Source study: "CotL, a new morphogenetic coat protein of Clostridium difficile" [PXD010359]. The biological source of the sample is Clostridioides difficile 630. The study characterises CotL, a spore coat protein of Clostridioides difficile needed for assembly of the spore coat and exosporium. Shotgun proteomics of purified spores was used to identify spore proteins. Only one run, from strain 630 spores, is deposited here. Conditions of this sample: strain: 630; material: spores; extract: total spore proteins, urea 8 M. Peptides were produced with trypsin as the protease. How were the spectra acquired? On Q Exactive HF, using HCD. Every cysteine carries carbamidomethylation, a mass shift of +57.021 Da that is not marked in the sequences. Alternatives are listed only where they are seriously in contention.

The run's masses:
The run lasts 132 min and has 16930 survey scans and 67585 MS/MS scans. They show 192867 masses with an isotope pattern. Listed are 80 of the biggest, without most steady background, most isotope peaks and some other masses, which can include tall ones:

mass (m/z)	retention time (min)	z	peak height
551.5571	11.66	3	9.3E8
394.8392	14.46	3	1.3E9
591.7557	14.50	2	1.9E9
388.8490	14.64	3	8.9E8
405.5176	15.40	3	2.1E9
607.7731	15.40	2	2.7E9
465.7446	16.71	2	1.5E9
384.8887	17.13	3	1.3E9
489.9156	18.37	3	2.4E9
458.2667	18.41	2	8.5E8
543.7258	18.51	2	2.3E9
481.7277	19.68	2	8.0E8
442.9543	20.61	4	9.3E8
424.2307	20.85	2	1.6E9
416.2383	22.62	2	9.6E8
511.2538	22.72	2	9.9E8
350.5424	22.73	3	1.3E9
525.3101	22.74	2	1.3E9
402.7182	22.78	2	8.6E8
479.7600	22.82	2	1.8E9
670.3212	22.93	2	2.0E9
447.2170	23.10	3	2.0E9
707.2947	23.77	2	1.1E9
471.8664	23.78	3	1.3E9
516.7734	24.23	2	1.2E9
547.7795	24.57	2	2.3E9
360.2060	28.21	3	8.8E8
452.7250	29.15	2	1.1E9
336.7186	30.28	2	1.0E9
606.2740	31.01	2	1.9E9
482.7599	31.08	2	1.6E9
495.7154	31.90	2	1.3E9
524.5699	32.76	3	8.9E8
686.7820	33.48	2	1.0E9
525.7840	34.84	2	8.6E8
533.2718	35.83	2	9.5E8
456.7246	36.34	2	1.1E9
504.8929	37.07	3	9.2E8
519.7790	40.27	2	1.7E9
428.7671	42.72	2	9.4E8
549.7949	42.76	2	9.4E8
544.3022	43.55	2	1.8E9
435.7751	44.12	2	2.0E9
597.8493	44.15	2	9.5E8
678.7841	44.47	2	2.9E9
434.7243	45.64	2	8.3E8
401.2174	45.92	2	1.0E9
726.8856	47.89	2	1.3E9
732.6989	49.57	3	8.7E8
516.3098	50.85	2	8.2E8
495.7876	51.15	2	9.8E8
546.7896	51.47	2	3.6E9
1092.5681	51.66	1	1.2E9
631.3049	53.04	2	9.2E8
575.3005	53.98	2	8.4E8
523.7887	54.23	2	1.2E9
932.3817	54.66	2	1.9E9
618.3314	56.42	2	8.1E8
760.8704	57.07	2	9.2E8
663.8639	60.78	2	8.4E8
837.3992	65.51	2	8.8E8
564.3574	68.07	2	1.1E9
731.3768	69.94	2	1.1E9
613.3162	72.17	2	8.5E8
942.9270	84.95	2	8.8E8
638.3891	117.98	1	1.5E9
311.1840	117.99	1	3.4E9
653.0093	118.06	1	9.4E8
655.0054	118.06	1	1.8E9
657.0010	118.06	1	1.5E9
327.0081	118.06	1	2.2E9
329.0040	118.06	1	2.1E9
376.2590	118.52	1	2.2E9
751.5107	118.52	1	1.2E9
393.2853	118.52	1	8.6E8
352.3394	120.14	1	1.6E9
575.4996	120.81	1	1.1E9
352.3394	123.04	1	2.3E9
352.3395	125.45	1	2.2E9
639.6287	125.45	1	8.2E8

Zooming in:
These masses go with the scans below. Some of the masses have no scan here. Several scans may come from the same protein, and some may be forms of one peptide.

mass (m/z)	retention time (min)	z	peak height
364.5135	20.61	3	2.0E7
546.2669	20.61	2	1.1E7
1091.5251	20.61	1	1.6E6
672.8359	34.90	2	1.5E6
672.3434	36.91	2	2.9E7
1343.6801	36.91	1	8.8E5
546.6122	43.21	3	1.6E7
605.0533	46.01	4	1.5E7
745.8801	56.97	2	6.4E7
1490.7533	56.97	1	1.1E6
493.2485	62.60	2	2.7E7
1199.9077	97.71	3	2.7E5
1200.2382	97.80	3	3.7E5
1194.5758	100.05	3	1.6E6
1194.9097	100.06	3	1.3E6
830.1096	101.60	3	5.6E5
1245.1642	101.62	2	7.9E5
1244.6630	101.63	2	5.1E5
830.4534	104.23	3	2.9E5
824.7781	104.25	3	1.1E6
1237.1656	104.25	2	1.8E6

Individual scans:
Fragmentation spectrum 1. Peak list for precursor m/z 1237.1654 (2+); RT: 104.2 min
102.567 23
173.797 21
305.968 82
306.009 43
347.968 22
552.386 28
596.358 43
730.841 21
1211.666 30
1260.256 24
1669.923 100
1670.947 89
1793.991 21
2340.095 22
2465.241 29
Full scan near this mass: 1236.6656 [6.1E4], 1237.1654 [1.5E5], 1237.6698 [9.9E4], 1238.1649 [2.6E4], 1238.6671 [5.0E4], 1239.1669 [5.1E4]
Assignments: {"596.358": "y5", "1211.666": "y10", "1669.923": "y14"}
Peptide matches: {"GDTIALMTPIFTPYLEIPNLPR with an M+1 precursor": "60%"}
Protein: Aminotransferase (CD630_25150, Q182K1), if the peptide is right

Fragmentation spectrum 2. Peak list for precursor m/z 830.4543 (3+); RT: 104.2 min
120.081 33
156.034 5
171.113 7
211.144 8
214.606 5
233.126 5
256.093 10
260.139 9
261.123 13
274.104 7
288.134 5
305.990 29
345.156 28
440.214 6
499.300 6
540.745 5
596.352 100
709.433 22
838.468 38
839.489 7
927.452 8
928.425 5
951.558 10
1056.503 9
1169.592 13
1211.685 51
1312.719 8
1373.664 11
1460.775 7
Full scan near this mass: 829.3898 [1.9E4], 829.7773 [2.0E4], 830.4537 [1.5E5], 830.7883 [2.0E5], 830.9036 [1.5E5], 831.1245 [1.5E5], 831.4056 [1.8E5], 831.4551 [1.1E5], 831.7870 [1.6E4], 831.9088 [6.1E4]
Assignments: {"120.081": "immonium F", "211.144": "internal-PI", "233.126": "internal-PY-CO", "256.093": "b3-H2O", "261.123": "internal-PY", "274.104": "b3", "440.214": "b5-H2O", "499.300": "y4", "596.352": "y5", "709.433": "y6", "838.468": "y7", "951.558": "y8", "1211.685": "y10", "1312.719": "y11"}
Peptide matches: {"GDTIALM(ox)TPIFTPYLEIPNLPR with an M+1 precursor": "90%"}
Protein: Aminotransferase (CD630_25150, Q182K1)

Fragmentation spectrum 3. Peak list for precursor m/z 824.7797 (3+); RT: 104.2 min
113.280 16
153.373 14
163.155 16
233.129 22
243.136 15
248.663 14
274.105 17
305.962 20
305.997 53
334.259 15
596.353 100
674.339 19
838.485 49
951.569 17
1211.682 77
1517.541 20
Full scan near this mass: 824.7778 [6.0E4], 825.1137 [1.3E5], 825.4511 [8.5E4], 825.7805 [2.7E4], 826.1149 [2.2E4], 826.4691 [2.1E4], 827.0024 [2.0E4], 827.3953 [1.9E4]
Assignments: {"243.136": "internal-LE", "274.105": "b3", "596.353": "y5", "838.485": "y7", "951.569": "y8", "1211.682": "y10"}
Peptide matches: {"GDTIALMTPIFTPYLEIPNLPR": "60%"}
Protein: Aminotransferase (CD630_25150, Q182K1), if the peptide is right

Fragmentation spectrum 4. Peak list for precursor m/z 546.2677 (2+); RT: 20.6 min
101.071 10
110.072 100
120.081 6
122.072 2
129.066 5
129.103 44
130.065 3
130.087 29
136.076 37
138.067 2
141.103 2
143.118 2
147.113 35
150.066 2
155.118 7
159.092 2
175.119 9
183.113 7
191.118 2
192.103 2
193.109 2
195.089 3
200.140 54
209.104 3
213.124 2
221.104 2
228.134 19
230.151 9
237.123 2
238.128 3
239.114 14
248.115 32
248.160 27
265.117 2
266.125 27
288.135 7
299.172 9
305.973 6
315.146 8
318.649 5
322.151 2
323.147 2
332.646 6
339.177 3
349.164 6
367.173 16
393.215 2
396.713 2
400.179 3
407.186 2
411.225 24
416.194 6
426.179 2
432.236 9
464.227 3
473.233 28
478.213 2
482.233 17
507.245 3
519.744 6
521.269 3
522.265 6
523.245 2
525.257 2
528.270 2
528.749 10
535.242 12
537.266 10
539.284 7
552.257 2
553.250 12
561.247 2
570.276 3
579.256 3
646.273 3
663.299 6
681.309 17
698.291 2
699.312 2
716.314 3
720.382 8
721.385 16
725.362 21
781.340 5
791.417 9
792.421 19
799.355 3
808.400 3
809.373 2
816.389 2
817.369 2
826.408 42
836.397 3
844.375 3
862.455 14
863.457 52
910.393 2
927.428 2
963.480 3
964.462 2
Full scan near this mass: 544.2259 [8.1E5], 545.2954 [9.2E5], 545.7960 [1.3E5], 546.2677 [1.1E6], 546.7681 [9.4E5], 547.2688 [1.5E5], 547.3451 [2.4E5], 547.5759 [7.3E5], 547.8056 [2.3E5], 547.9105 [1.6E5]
Assignments: {"101.071": "a2", "110.072": "immonium H", "129.066": "b2", "129.103": "y1-H2O", "130.087": "y1-NH3", "136.076": "immonium Y", "147.113": "y1", "159.092": "immonium W", "209.104": "internal-AH", "221.104": "internal-HT-H2O", "230.151": "y2-H2O", "237.123": "internal-YT-CO", "238.128": "a3", "239.114": "internal-HT", "248.115": "b3-H2O", "248.160": "y2", "265.117": "internal-YT", "266.125": "b3", "288.135": "internal-TW", "315.146": "internal-WQ", "332.646": "b6-NH3 2+", "339.177": "a4", "349.164": "b4-H2O", "367.173": "b4", "393.215": "y3-H2O", "411.225": "y3", "416.194": "internal-TWQ", "473.233": "y7-H2O 2+", "482.233": "y7 2+", "521.269": "y4-H2O", "525.257": "a5", "535.242": "b5-H2O", "537.266": "precursor-H2O 2+", "539.284": "y4", "553.250": "b5", "579.256": "internal-TWQY", "663.299": "b6-H2O", "681.309": "b6", "725.362": "y5", "808.400": "y6-H2O", "809.373": "y6-NH3", "826.408": "y6", "844.375": "b7", "963.480": "y7"}
Peptide matches: {"GAHTWQYTK": "99%"}
Protein: Aminotransferase (CD630_25150, Q182K1)

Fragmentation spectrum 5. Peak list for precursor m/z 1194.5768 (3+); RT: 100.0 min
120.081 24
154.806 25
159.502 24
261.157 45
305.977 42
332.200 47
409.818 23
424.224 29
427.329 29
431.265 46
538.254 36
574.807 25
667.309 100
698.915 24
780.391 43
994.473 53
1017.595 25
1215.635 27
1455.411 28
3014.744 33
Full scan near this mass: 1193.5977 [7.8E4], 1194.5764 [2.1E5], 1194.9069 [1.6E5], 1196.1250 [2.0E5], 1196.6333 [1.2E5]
Assignments: {"120.081": "immonium F", "261.157": "y2", "332.200": "b3", "424.224": "y3", "431.265": "b4", "538.254": "y4", "667.309": "y5", "780.391": "y6", "994.473": "y8"}
Peptide matches: {"ALFVVNPNNPASIAMDETSCNNLIDVIENYNK with an M+2 precursor": "80%"}
Protein: Aminotransferase (CD630_25150, Q182K1), if the peptide is right

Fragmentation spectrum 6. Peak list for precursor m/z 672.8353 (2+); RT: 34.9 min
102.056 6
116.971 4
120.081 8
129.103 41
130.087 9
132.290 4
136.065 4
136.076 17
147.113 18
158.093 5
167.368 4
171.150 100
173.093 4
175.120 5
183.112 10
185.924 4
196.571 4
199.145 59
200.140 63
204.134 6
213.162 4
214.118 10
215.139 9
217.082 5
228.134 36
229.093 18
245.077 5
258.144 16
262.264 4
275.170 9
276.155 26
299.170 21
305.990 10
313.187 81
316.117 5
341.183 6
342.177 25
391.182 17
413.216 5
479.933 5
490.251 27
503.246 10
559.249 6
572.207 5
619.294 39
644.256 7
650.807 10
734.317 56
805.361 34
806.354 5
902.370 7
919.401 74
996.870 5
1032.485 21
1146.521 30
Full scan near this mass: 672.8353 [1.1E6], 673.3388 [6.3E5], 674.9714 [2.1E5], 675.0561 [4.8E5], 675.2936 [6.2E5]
Assignments: {"102.056": "immonium E", "129.103": "y1-H2O", "130.087": "y1-NH3", "147.113": "y1", "171.150": "a2", "199.145": "b2", "200.140": "internal-NI-CO", "214.118": "internal-VN", "217.082": "internal-N(deam)E-CO", "228.134": "internal-NI", "245.077": "internal-N(deam)E", "258.144": "y2-H2O", "276.155": "y2", "299.170": "internal-INA", "313.187": "b3", "342.177": "internal-NIN", "391.182": "y3", "413.216": "internal-NINA", "490.251": "y4", "619.294": "y5", "734.317": "y6", "805.361": "y7", "902.370": "y8-NH3", "919.401": "y8", "1032.485": "y9", "1146.521": "y10"}
Peptide matches: {"VVNINAN(deam)EVDEK": "99%"}
Protein: Aminotransferase (CD630_25150, Q182K1)

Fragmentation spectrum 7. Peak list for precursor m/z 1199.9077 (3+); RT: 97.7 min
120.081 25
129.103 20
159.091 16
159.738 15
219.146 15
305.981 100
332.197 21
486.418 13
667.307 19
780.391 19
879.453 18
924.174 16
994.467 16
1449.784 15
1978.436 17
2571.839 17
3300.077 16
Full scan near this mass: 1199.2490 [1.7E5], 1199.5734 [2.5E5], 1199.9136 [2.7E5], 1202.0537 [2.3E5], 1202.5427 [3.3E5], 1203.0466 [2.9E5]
Assignments: {"120.081": "immonium F", "129.103": "y1-H2O", "332.197": "b3", "667.307": "y5", "780.391": "y6", "879.453": "y7", "994.467": "y8"}
Peptide matches: {"ALFVVNPNNPASIAM(ox)DETSCNNLIDVIENYNK with an M+2 precursor": "50%"}
Protein: Aminotransferase (CD630_25150, Q182K1), if the peptide is right

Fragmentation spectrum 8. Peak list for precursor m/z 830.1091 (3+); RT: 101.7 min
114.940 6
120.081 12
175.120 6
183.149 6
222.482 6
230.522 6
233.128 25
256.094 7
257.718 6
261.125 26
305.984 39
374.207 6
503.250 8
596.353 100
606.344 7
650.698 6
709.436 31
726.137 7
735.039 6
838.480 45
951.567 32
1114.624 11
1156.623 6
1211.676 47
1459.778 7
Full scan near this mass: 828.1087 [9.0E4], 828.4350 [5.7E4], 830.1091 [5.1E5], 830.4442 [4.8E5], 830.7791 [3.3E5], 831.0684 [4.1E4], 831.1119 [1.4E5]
Assignments: {"120.081": "immonium F", "175.120": "y1", "256.094": "b3-H2O", "261.125": "internal-LM(ox)", "374.207": "internal-PYL", "503.250": "internal-PYLE", "596.353": "y5", "606.344": "y10 2+", "709.436": "y6", "838.480": "y7", "951.567": "y8", "1114.624": "y9", "1211.676": "y10", "1459.778": "y12"}
Peptide matches: {"GDTIALM(ox)TPIFTPYLEIPNLPR": "90%"}
Protein: Aminotransferase (CD630_25150, Q182K1)

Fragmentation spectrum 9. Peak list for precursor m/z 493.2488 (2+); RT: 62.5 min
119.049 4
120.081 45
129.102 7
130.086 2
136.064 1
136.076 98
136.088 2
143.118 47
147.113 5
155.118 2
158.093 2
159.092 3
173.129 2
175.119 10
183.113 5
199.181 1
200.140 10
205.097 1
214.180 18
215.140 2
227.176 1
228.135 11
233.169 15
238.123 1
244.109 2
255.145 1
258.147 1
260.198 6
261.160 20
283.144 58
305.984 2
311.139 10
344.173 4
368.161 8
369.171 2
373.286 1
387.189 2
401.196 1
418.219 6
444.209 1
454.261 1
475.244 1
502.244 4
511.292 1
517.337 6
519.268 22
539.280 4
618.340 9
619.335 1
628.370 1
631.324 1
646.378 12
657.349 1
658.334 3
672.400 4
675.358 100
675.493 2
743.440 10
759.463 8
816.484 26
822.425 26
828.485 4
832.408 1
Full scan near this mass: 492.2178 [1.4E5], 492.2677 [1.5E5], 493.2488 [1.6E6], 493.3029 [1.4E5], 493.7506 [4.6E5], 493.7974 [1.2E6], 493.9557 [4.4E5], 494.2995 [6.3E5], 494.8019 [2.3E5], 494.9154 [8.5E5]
Assignments: {"120.081": "immonium F", "136.076": "immonium Y", "158.093": "y1-NH3", "159.092": "immonium W", "175.119": "y1", "205.097": "internal-FG", "244.109": "internal-GW", "258.147": "internal-GVT", "283.144": "a2", "311.139": "b2", "344.173": "y2-NH3", "368.161": "b3", "401.196": "y3-NH3", "418.219": "y3", "502.244": "y4-NH3", "519.268": "y4", "618.340": "y5", "657.349": "y6-H2O", "658.334": "y6-NH3", "675.358": "y6", "822.425": "y7"}
Peptide matches: {"YFGVTGWR": "99%"}
Protein: Aminotransferase (CD630_25150, Q182K1)

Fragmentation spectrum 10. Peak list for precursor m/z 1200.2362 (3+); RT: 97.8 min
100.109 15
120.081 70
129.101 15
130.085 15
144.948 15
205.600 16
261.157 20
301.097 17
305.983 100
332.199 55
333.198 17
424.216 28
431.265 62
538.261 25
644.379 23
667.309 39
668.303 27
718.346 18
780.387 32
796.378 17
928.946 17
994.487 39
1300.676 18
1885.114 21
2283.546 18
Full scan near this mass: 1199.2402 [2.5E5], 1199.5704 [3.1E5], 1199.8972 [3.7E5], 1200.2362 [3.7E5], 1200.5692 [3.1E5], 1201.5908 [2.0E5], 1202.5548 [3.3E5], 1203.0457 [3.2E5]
Assignments: {"120.081": "immonium F", "129.101": "y1-H2O", "130.085": "y1-NH3", "261.157": "y2", "332.199": "b3", "424.216": "y3", "431.265": "b4", "538.261": "y4", "644.379": "b6", "667.309": "y5", "780.387": "y6", "796.378": "y13-H2O 2+", "994.487": "y8"}
Peptide matches: {"ALFVVNPNNPASIAM(ox)DETSCNN(deam)LIDVIENYNK with an M+2 precursor": "25%", "ALFVVNPN(deam)NPASIAM(ox)DETSCNNLIDVIENYNK with an M+2 precursor": "20%", "ALFVVNPNNPASIAM(ox)DETSCN(deam)NLIDVIENYNK with an M+2 precursor": "20%", "ALFVVNPNN(deam)PASIAM(ox)DETSCNNLIDVIENYNK with an M+2 precursor": "15%"}
Protein: Aminotransferase (CD630_25150, Q182K1)

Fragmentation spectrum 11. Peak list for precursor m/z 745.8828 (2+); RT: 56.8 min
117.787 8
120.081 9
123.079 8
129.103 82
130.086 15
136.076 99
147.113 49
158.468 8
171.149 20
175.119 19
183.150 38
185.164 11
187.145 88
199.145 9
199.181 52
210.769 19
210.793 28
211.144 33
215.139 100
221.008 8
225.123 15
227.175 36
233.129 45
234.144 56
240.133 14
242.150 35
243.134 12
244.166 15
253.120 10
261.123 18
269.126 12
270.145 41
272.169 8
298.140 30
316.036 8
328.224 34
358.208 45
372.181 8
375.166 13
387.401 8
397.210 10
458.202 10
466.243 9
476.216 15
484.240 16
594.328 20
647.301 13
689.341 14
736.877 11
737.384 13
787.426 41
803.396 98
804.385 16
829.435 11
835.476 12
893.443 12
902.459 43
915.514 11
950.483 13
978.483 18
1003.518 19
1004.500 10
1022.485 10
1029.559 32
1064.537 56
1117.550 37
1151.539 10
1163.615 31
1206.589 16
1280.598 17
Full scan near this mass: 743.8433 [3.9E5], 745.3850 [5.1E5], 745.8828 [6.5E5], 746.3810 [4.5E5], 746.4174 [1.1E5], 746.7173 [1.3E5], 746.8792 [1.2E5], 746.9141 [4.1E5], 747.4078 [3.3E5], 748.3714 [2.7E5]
Assignments: {"129.103": "y1-H2O", "130.086": "y1-NH3", "136.076": "immonium Y", "147.113": "y1", "183.150": "a2", "211.144": "b2", "234.144": "y2", "375.166": "internal-PYN", "397.210": "y3", "476.216": "internal-PYNT", "484.240": "y4", "647.301": "y5", "689.341": "y12 2+", "736.877": "precursor-H2O 2+", "737.384": "precursor-H2O 2+ 13C", "803.396": "y7", "902.459": "y8", "1003.518": "y9", "1117.550": "y10", "1280.598": "y11"}
Peptide matches: {"LPYNTVGVYSYSK": "99%"}
Protein: Aminotransferase (CD630_25150, Q182K1)

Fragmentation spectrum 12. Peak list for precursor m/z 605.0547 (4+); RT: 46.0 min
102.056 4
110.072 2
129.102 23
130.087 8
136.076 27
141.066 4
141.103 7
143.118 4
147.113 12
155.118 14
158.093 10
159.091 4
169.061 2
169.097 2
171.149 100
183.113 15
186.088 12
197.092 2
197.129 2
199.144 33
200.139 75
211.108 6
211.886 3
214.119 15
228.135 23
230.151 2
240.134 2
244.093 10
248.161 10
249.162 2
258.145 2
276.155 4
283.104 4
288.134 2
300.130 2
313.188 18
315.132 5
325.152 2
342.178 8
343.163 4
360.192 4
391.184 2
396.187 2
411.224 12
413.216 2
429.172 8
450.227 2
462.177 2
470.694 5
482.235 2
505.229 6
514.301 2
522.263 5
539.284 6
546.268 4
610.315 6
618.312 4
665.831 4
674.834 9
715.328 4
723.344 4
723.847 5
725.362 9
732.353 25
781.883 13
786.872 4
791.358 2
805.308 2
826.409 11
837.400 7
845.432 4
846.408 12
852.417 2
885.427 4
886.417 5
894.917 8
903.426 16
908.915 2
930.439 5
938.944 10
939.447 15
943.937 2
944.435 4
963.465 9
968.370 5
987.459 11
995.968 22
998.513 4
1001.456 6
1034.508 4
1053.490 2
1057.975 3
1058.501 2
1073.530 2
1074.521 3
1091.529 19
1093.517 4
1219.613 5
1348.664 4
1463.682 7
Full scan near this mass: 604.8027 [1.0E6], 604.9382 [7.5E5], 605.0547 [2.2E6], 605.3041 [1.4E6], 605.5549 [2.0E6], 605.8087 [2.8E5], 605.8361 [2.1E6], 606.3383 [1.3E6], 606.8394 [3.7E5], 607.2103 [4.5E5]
Assignments: {"102.056": "immonium E", "110.072": "immonium H", "129.102": "y1-H2O", "130.087": "y1-NH3", "136.076": "immonium Y", "147.113": "y1", "158.093": "internal-NA-CO", "159.091": "immonium W", "171.149": "a2", "186.088": "internal-NA", "199.144": "b2", "200.139": "internal-NI-CO", "214.119": "internal-VN", "228.135": "internal-NI", "230.151": "y2-H2O", "240.134": "internal-EK-H2O", "244.093": "internal-NE", "248.161": "y2", "258.145": "internal-EK", "288.134": "internal-TW", "300.130": "internal-NAN", "313.188": "b3", "315.132": "internal-ANE", "325.152": "internal-NEV-H2O", "342.178": "internal-NIN", "343.163": "internal-NEV", "411.224": "y3", "413.216": "internal-NINA", "429.172": "internal-NANE", "450.227": "y11 3+", "482.235": "y7 2+", "539.284": "y4", "546.268": "y9 2+", "610.315": "y10 2+", "665.831": "y11-H2O 2+", "674.834": "y11 2+", "723.344": "y12-H2O 2+", "723.847": "y12-H2O 2+ 13C", "725.362": "y5", "732.353": "y12 2+", "781.883": "y13 2+", "826.409": "y6", "837.400": "b8-NH3", "894.917": "y15-NH3 2+", "903.426": "y15 2+", "938.944": "y16 2+", "939.447": "y16 2+ 13C", "963.465": "y7", "987.459": "y17-NH3 2+", "995.968": "y17 2+", "1034.508": "y8", "1091.529": "y9", "1219.613": "y10", "1348.664": "y11", "1463.682": "y12"}
Peptide matches: {"VVNINANEVDEKGAHTWQYTK with an M+1 precursor": "99%"}
Protein: Aminotransferase (CD630_25150, Q182K1)

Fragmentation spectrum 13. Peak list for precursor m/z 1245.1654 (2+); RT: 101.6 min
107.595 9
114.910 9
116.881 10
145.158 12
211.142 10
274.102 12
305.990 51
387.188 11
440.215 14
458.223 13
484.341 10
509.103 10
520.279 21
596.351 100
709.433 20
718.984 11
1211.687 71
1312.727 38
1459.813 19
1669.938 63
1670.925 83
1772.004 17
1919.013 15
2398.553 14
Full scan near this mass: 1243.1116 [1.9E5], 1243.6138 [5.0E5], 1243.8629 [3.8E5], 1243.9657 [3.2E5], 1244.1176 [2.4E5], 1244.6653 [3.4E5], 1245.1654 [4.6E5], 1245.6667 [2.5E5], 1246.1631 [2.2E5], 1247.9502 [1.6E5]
Assignments: {"274.102": "b3", "387.188": "b4", "440.215": "b5-H2O", "458.223": "b5", "596.351": "y5", "709.433": "y6", "1211.687": "y10", "1312.727": "y11", "1459.813": "y12", "1669.938": "y14"}
Peptide matches: {"GDTIALM(ox)TPIFTPYLEIPNLPR with an M+1 precursor": "90%"}
Protein: Aminotransferase (CD630_25150, Q182K1)

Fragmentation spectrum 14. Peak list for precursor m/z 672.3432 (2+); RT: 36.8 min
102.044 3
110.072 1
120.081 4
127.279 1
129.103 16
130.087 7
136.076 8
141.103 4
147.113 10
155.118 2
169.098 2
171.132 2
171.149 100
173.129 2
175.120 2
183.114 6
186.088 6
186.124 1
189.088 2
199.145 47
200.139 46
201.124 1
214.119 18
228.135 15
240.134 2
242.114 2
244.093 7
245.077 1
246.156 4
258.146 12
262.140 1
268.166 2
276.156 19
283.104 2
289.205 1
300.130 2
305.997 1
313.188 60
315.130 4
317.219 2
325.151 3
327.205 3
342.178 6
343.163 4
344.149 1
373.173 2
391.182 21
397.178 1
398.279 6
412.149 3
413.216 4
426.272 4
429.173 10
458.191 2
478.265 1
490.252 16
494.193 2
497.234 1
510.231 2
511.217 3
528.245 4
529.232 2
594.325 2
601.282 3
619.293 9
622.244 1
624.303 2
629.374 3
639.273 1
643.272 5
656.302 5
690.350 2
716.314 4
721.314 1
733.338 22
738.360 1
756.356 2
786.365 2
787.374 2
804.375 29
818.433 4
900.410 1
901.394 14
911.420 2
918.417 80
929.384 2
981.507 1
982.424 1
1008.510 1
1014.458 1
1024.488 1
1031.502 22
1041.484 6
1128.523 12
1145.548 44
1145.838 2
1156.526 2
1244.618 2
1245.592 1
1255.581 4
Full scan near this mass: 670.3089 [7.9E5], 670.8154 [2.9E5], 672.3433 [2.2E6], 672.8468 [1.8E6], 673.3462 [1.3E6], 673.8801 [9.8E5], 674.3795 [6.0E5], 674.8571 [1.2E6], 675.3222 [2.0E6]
Compared with scan 6, the neutral mass is about 0.98 Da lighter. Shared peaks include that scan's b2, b3, y1, y2, y3, y4 and y5. Moved by the same mass: scan 6's y6 to 733.338, y7 to 804.375, y8 to 918.417, y9 to 1031.502, y10 to 1145.548.
Assignments: {"129.103": "y1-H2O", "130.087": "y1-NH3", "147.113": "y1", "171.149": "a2", "186.088": "internal-NA", "186.124": "internal-VN-CO", "199.145": "b2", "200.139": "internal-NI-CO", "214.119": "internal-VN", "228.135": "internal-NI", "244.093": "internal-NE", "245.077": "internal-DE", "258.146": "y2-H2O", "276.156": "y2", "300.130": "internal-NAN", "313.188": "b3", "315.130": "internal-ANE", "325.151": "internal-NEV-H2O", "327.205": "internal-VNI", "342.178": "internal-NIN", "343.163": "internal-NEV", "344.149": "internal-EVD", "373.173": "y3-H2O", "391.182": "y3", "398.279": "a4", "413.216": "internal-NINA", "426.272": "b4", "429.173": "internal-NANE", "458.191": "internal-NEVD", "490.252": "y4", "594.325": "b6-NH3", "601.282": "y5-H2O", "619.293": "y5", "716.314": "y6-NH3", "733.338": "y6", "786.365": "y7-H2O", "804.375": "y7", "900.410": "y8-H2O", "901.394": "y8-NH3", "918.417": "y8", "1031.502": "y9", "1128.523": "y10-NH3", "1145.548": "y10", "1244.618": "y11"}
Peptide matches: {"VVNINANEVDEK": "99%"}
Protein: Aminotransferase (CD630_25150, Q182K1)

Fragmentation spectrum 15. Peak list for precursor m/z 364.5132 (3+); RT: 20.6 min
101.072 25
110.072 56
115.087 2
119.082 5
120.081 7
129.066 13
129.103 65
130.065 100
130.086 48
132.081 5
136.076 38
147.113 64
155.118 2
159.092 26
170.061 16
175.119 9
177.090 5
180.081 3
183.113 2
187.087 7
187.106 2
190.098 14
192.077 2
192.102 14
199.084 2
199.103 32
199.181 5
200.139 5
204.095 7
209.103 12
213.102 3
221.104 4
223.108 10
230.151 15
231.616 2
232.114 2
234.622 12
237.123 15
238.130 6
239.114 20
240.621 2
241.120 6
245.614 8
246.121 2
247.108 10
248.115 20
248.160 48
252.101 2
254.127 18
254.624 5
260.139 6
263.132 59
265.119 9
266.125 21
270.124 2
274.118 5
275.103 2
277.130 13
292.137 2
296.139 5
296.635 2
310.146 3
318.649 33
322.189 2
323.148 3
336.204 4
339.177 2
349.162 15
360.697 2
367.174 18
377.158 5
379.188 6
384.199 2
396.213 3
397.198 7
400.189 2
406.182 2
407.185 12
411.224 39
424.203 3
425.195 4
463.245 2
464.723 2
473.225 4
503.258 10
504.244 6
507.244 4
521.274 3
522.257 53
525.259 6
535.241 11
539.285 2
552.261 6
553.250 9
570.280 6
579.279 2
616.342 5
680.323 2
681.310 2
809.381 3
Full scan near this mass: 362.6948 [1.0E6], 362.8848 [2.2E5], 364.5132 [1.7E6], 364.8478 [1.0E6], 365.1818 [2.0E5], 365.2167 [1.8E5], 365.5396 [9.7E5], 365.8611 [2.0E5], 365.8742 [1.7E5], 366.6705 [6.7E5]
Same neutral mass as scan 4, in a different charge state and at about the same time. Shared peaks include scan 4's b3, b4, b5, b6, y1, y2, y3 and y4.
Assignments: {"101.072": "a2", "110.072": "immonium H", "129.066": "b2", "129.103": "y1-H2O", "130.086": "y1-NH3", "136.076": "immonium Y", "147.113": "y1", "159.092": "immonium W", "209.103": "internal-AH", "221.104": "internal-HT-H2O", "230.151": "y2-H2O", "237.123": "internal-YT-CO", "238.130": "a3", "239.114": "internal-HT", "247.108": "internal-YT-H2O", "248.115": "b3-H2O", "248.160": "y2", "265.119": "internal-YT", "266.125": "b3", "277.130": "b5 2+", "339.177": "a4", "349.162": "b4-H2O", "367.174": "b4", "407.185": "internal-HTW-H2O", "411.224": "y3", "425.195": "internal-HTW", "521.274": "y4-H2O", "522.257": "y4-NH3", "525.259": "a5", "535.241": "b5-H2O", "539.285": "y4", "553.250": "b5", "681.310": "b6", "809.381": "y6-NH3"}
Peptide matches: {"GAHTWQYTK": "99%"}
Protein: Aminotransferase (CD630_25150, Q182K1)

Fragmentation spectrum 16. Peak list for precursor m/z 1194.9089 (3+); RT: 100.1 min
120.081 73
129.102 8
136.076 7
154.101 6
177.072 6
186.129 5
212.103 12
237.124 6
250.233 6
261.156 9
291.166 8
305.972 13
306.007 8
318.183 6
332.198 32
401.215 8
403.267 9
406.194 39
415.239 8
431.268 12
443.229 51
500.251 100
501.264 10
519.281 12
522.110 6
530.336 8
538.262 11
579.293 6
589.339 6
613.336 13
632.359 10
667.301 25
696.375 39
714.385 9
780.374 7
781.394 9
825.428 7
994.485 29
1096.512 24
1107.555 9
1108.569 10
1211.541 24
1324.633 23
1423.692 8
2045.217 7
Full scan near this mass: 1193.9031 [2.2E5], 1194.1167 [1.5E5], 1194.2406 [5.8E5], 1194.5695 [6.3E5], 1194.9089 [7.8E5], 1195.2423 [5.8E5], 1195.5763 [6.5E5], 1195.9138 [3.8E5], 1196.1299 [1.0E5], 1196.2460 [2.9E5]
Assignments: {"120.081": "immonium F", "129.102": "y1-H2O", "136.076": "immonium Y", "261.156": "y2", "332.198": "b3", "403.267": "a4", "431.268": "b4", "530.336": "b5", "538.262": "y4", "667.301": "y5", "780.374": "y6", "994.485": "y8", "1107.555": "y9"}
Peptide matches: {"ALFVVNPNNPASIAMDETSCNNLIDVIENYNK with an M+3 precursor": "55%", "ALFVVNPNNPASIAMDETSCNN(deam)LIDVIENYNK with an M+2 precursor": "10%", "ALFVVNPNNPASIAMDETSCN(deam)NLIDVIENYNK with an M+2 precursor": "5%", "ALFVVNPN(deam)NPASIAMDETSCNNLIDVIENYNK with an M+2 precursor": "5%"}
Either deamidation, or the instrument picked a heavier isotope.
Protein: Aminotransferase (CD630_25150, Q182K1), if the peptide is right

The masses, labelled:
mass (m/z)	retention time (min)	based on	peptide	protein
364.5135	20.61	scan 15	GAHTWQYTK	Aminotransferase (Q182K1)
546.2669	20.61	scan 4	GAHTWQYTK	Aminotransferase (Q182K1)
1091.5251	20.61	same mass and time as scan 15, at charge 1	GAHTWQYTK	Aminotransferase (Q182K1)
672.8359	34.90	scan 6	VVNINAN(deam)EVDEK	Aminotransferase (Q182K1)
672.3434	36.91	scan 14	VVNINANEVDEK	Aminotransferase (Q182K1)
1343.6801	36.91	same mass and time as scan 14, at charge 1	VVNINANEVDEK	Aminotransferase (Q182K1)
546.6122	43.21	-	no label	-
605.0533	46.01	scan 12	VVNINANEVDEKGAHTWQYTK with an M+1 precursor	Aminotransferase (Q182K1)
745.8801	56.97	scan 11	LPYNTVGVYSYSK	Aminotransferase (Q182K1)
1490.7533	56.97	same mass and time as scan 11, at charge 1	LPYNTVGVYSYSK	Aminotransferase (Q182K1)
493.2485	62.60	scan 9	YFGVTGWR	Aminotransferase (Q182K1)
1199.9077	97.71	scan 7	ALFVVNPNNPASIAM(ox)DETSCNNLIDVIENYNK with an M+2 precursor (uncertain)	Aminotransferase (Q182K1), if the peptide is right
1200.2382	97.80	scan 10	ALFVVNPNNPASIAM(ox)DETSCNN(deam)LIDVIENYNK with an M+2 precursor (uncertain)	Aminotransferase (Q182K1)
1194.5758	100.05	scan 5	ALFVVNPNNPASIAMDETSCNNLIDVIENYNK with an M+2 precursor (uncertain)	Aminotransferase (Q182K1), if the peptide is right
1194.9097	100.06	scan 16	ALFVVNPNNPASIAMDETSCNNLIDVIENYNK with an M+3 precursor (uncertain)	Aminotransferase (Q182K1), if the peptide is right
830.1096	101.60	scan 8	GDTIALM(ox)TPIFTPYLEIPNLPR	Aminotransferase (Q182K1)
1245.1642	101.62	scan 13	GDTIALM(ox)TPIFTPYLEIPNLPR with an M+1 precursor	Aminotransferase (Q182K1)
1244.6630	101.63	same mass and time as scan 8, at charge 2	GDTIALM(ox)TPIFTPYLEIPNLPR	Aminotransferase (Q182K1)
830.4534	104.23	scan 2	GDTIALM(ox)TPIFTPYLEIPNLPR with an M+1 precursor	Aminotransferase (Q182K1)
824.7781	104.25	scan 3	GDTIALMTPIFTPYLEIPNLPR (uncertain)	Aminotransferase (Q182K1), if the peptide is right
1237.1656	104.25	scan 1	GDTIALMTPIFTPYLEIPNLPR with an M+1 precursor (uncertain)	Aminotransferase (Q182K1), if the peptide is right

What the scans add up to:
- Scans 2, 4, 6, 8, 9, 10, 11, 12, 13, 14 and 15: 7 peptides of Aminotransferase (CD630_25150, Q182K1). These scans cover residues 200-221, 226-246, 259-290 and 314-334 of its 542 residues. Scans 1, 3, 5, 7 and 16 may belong here too.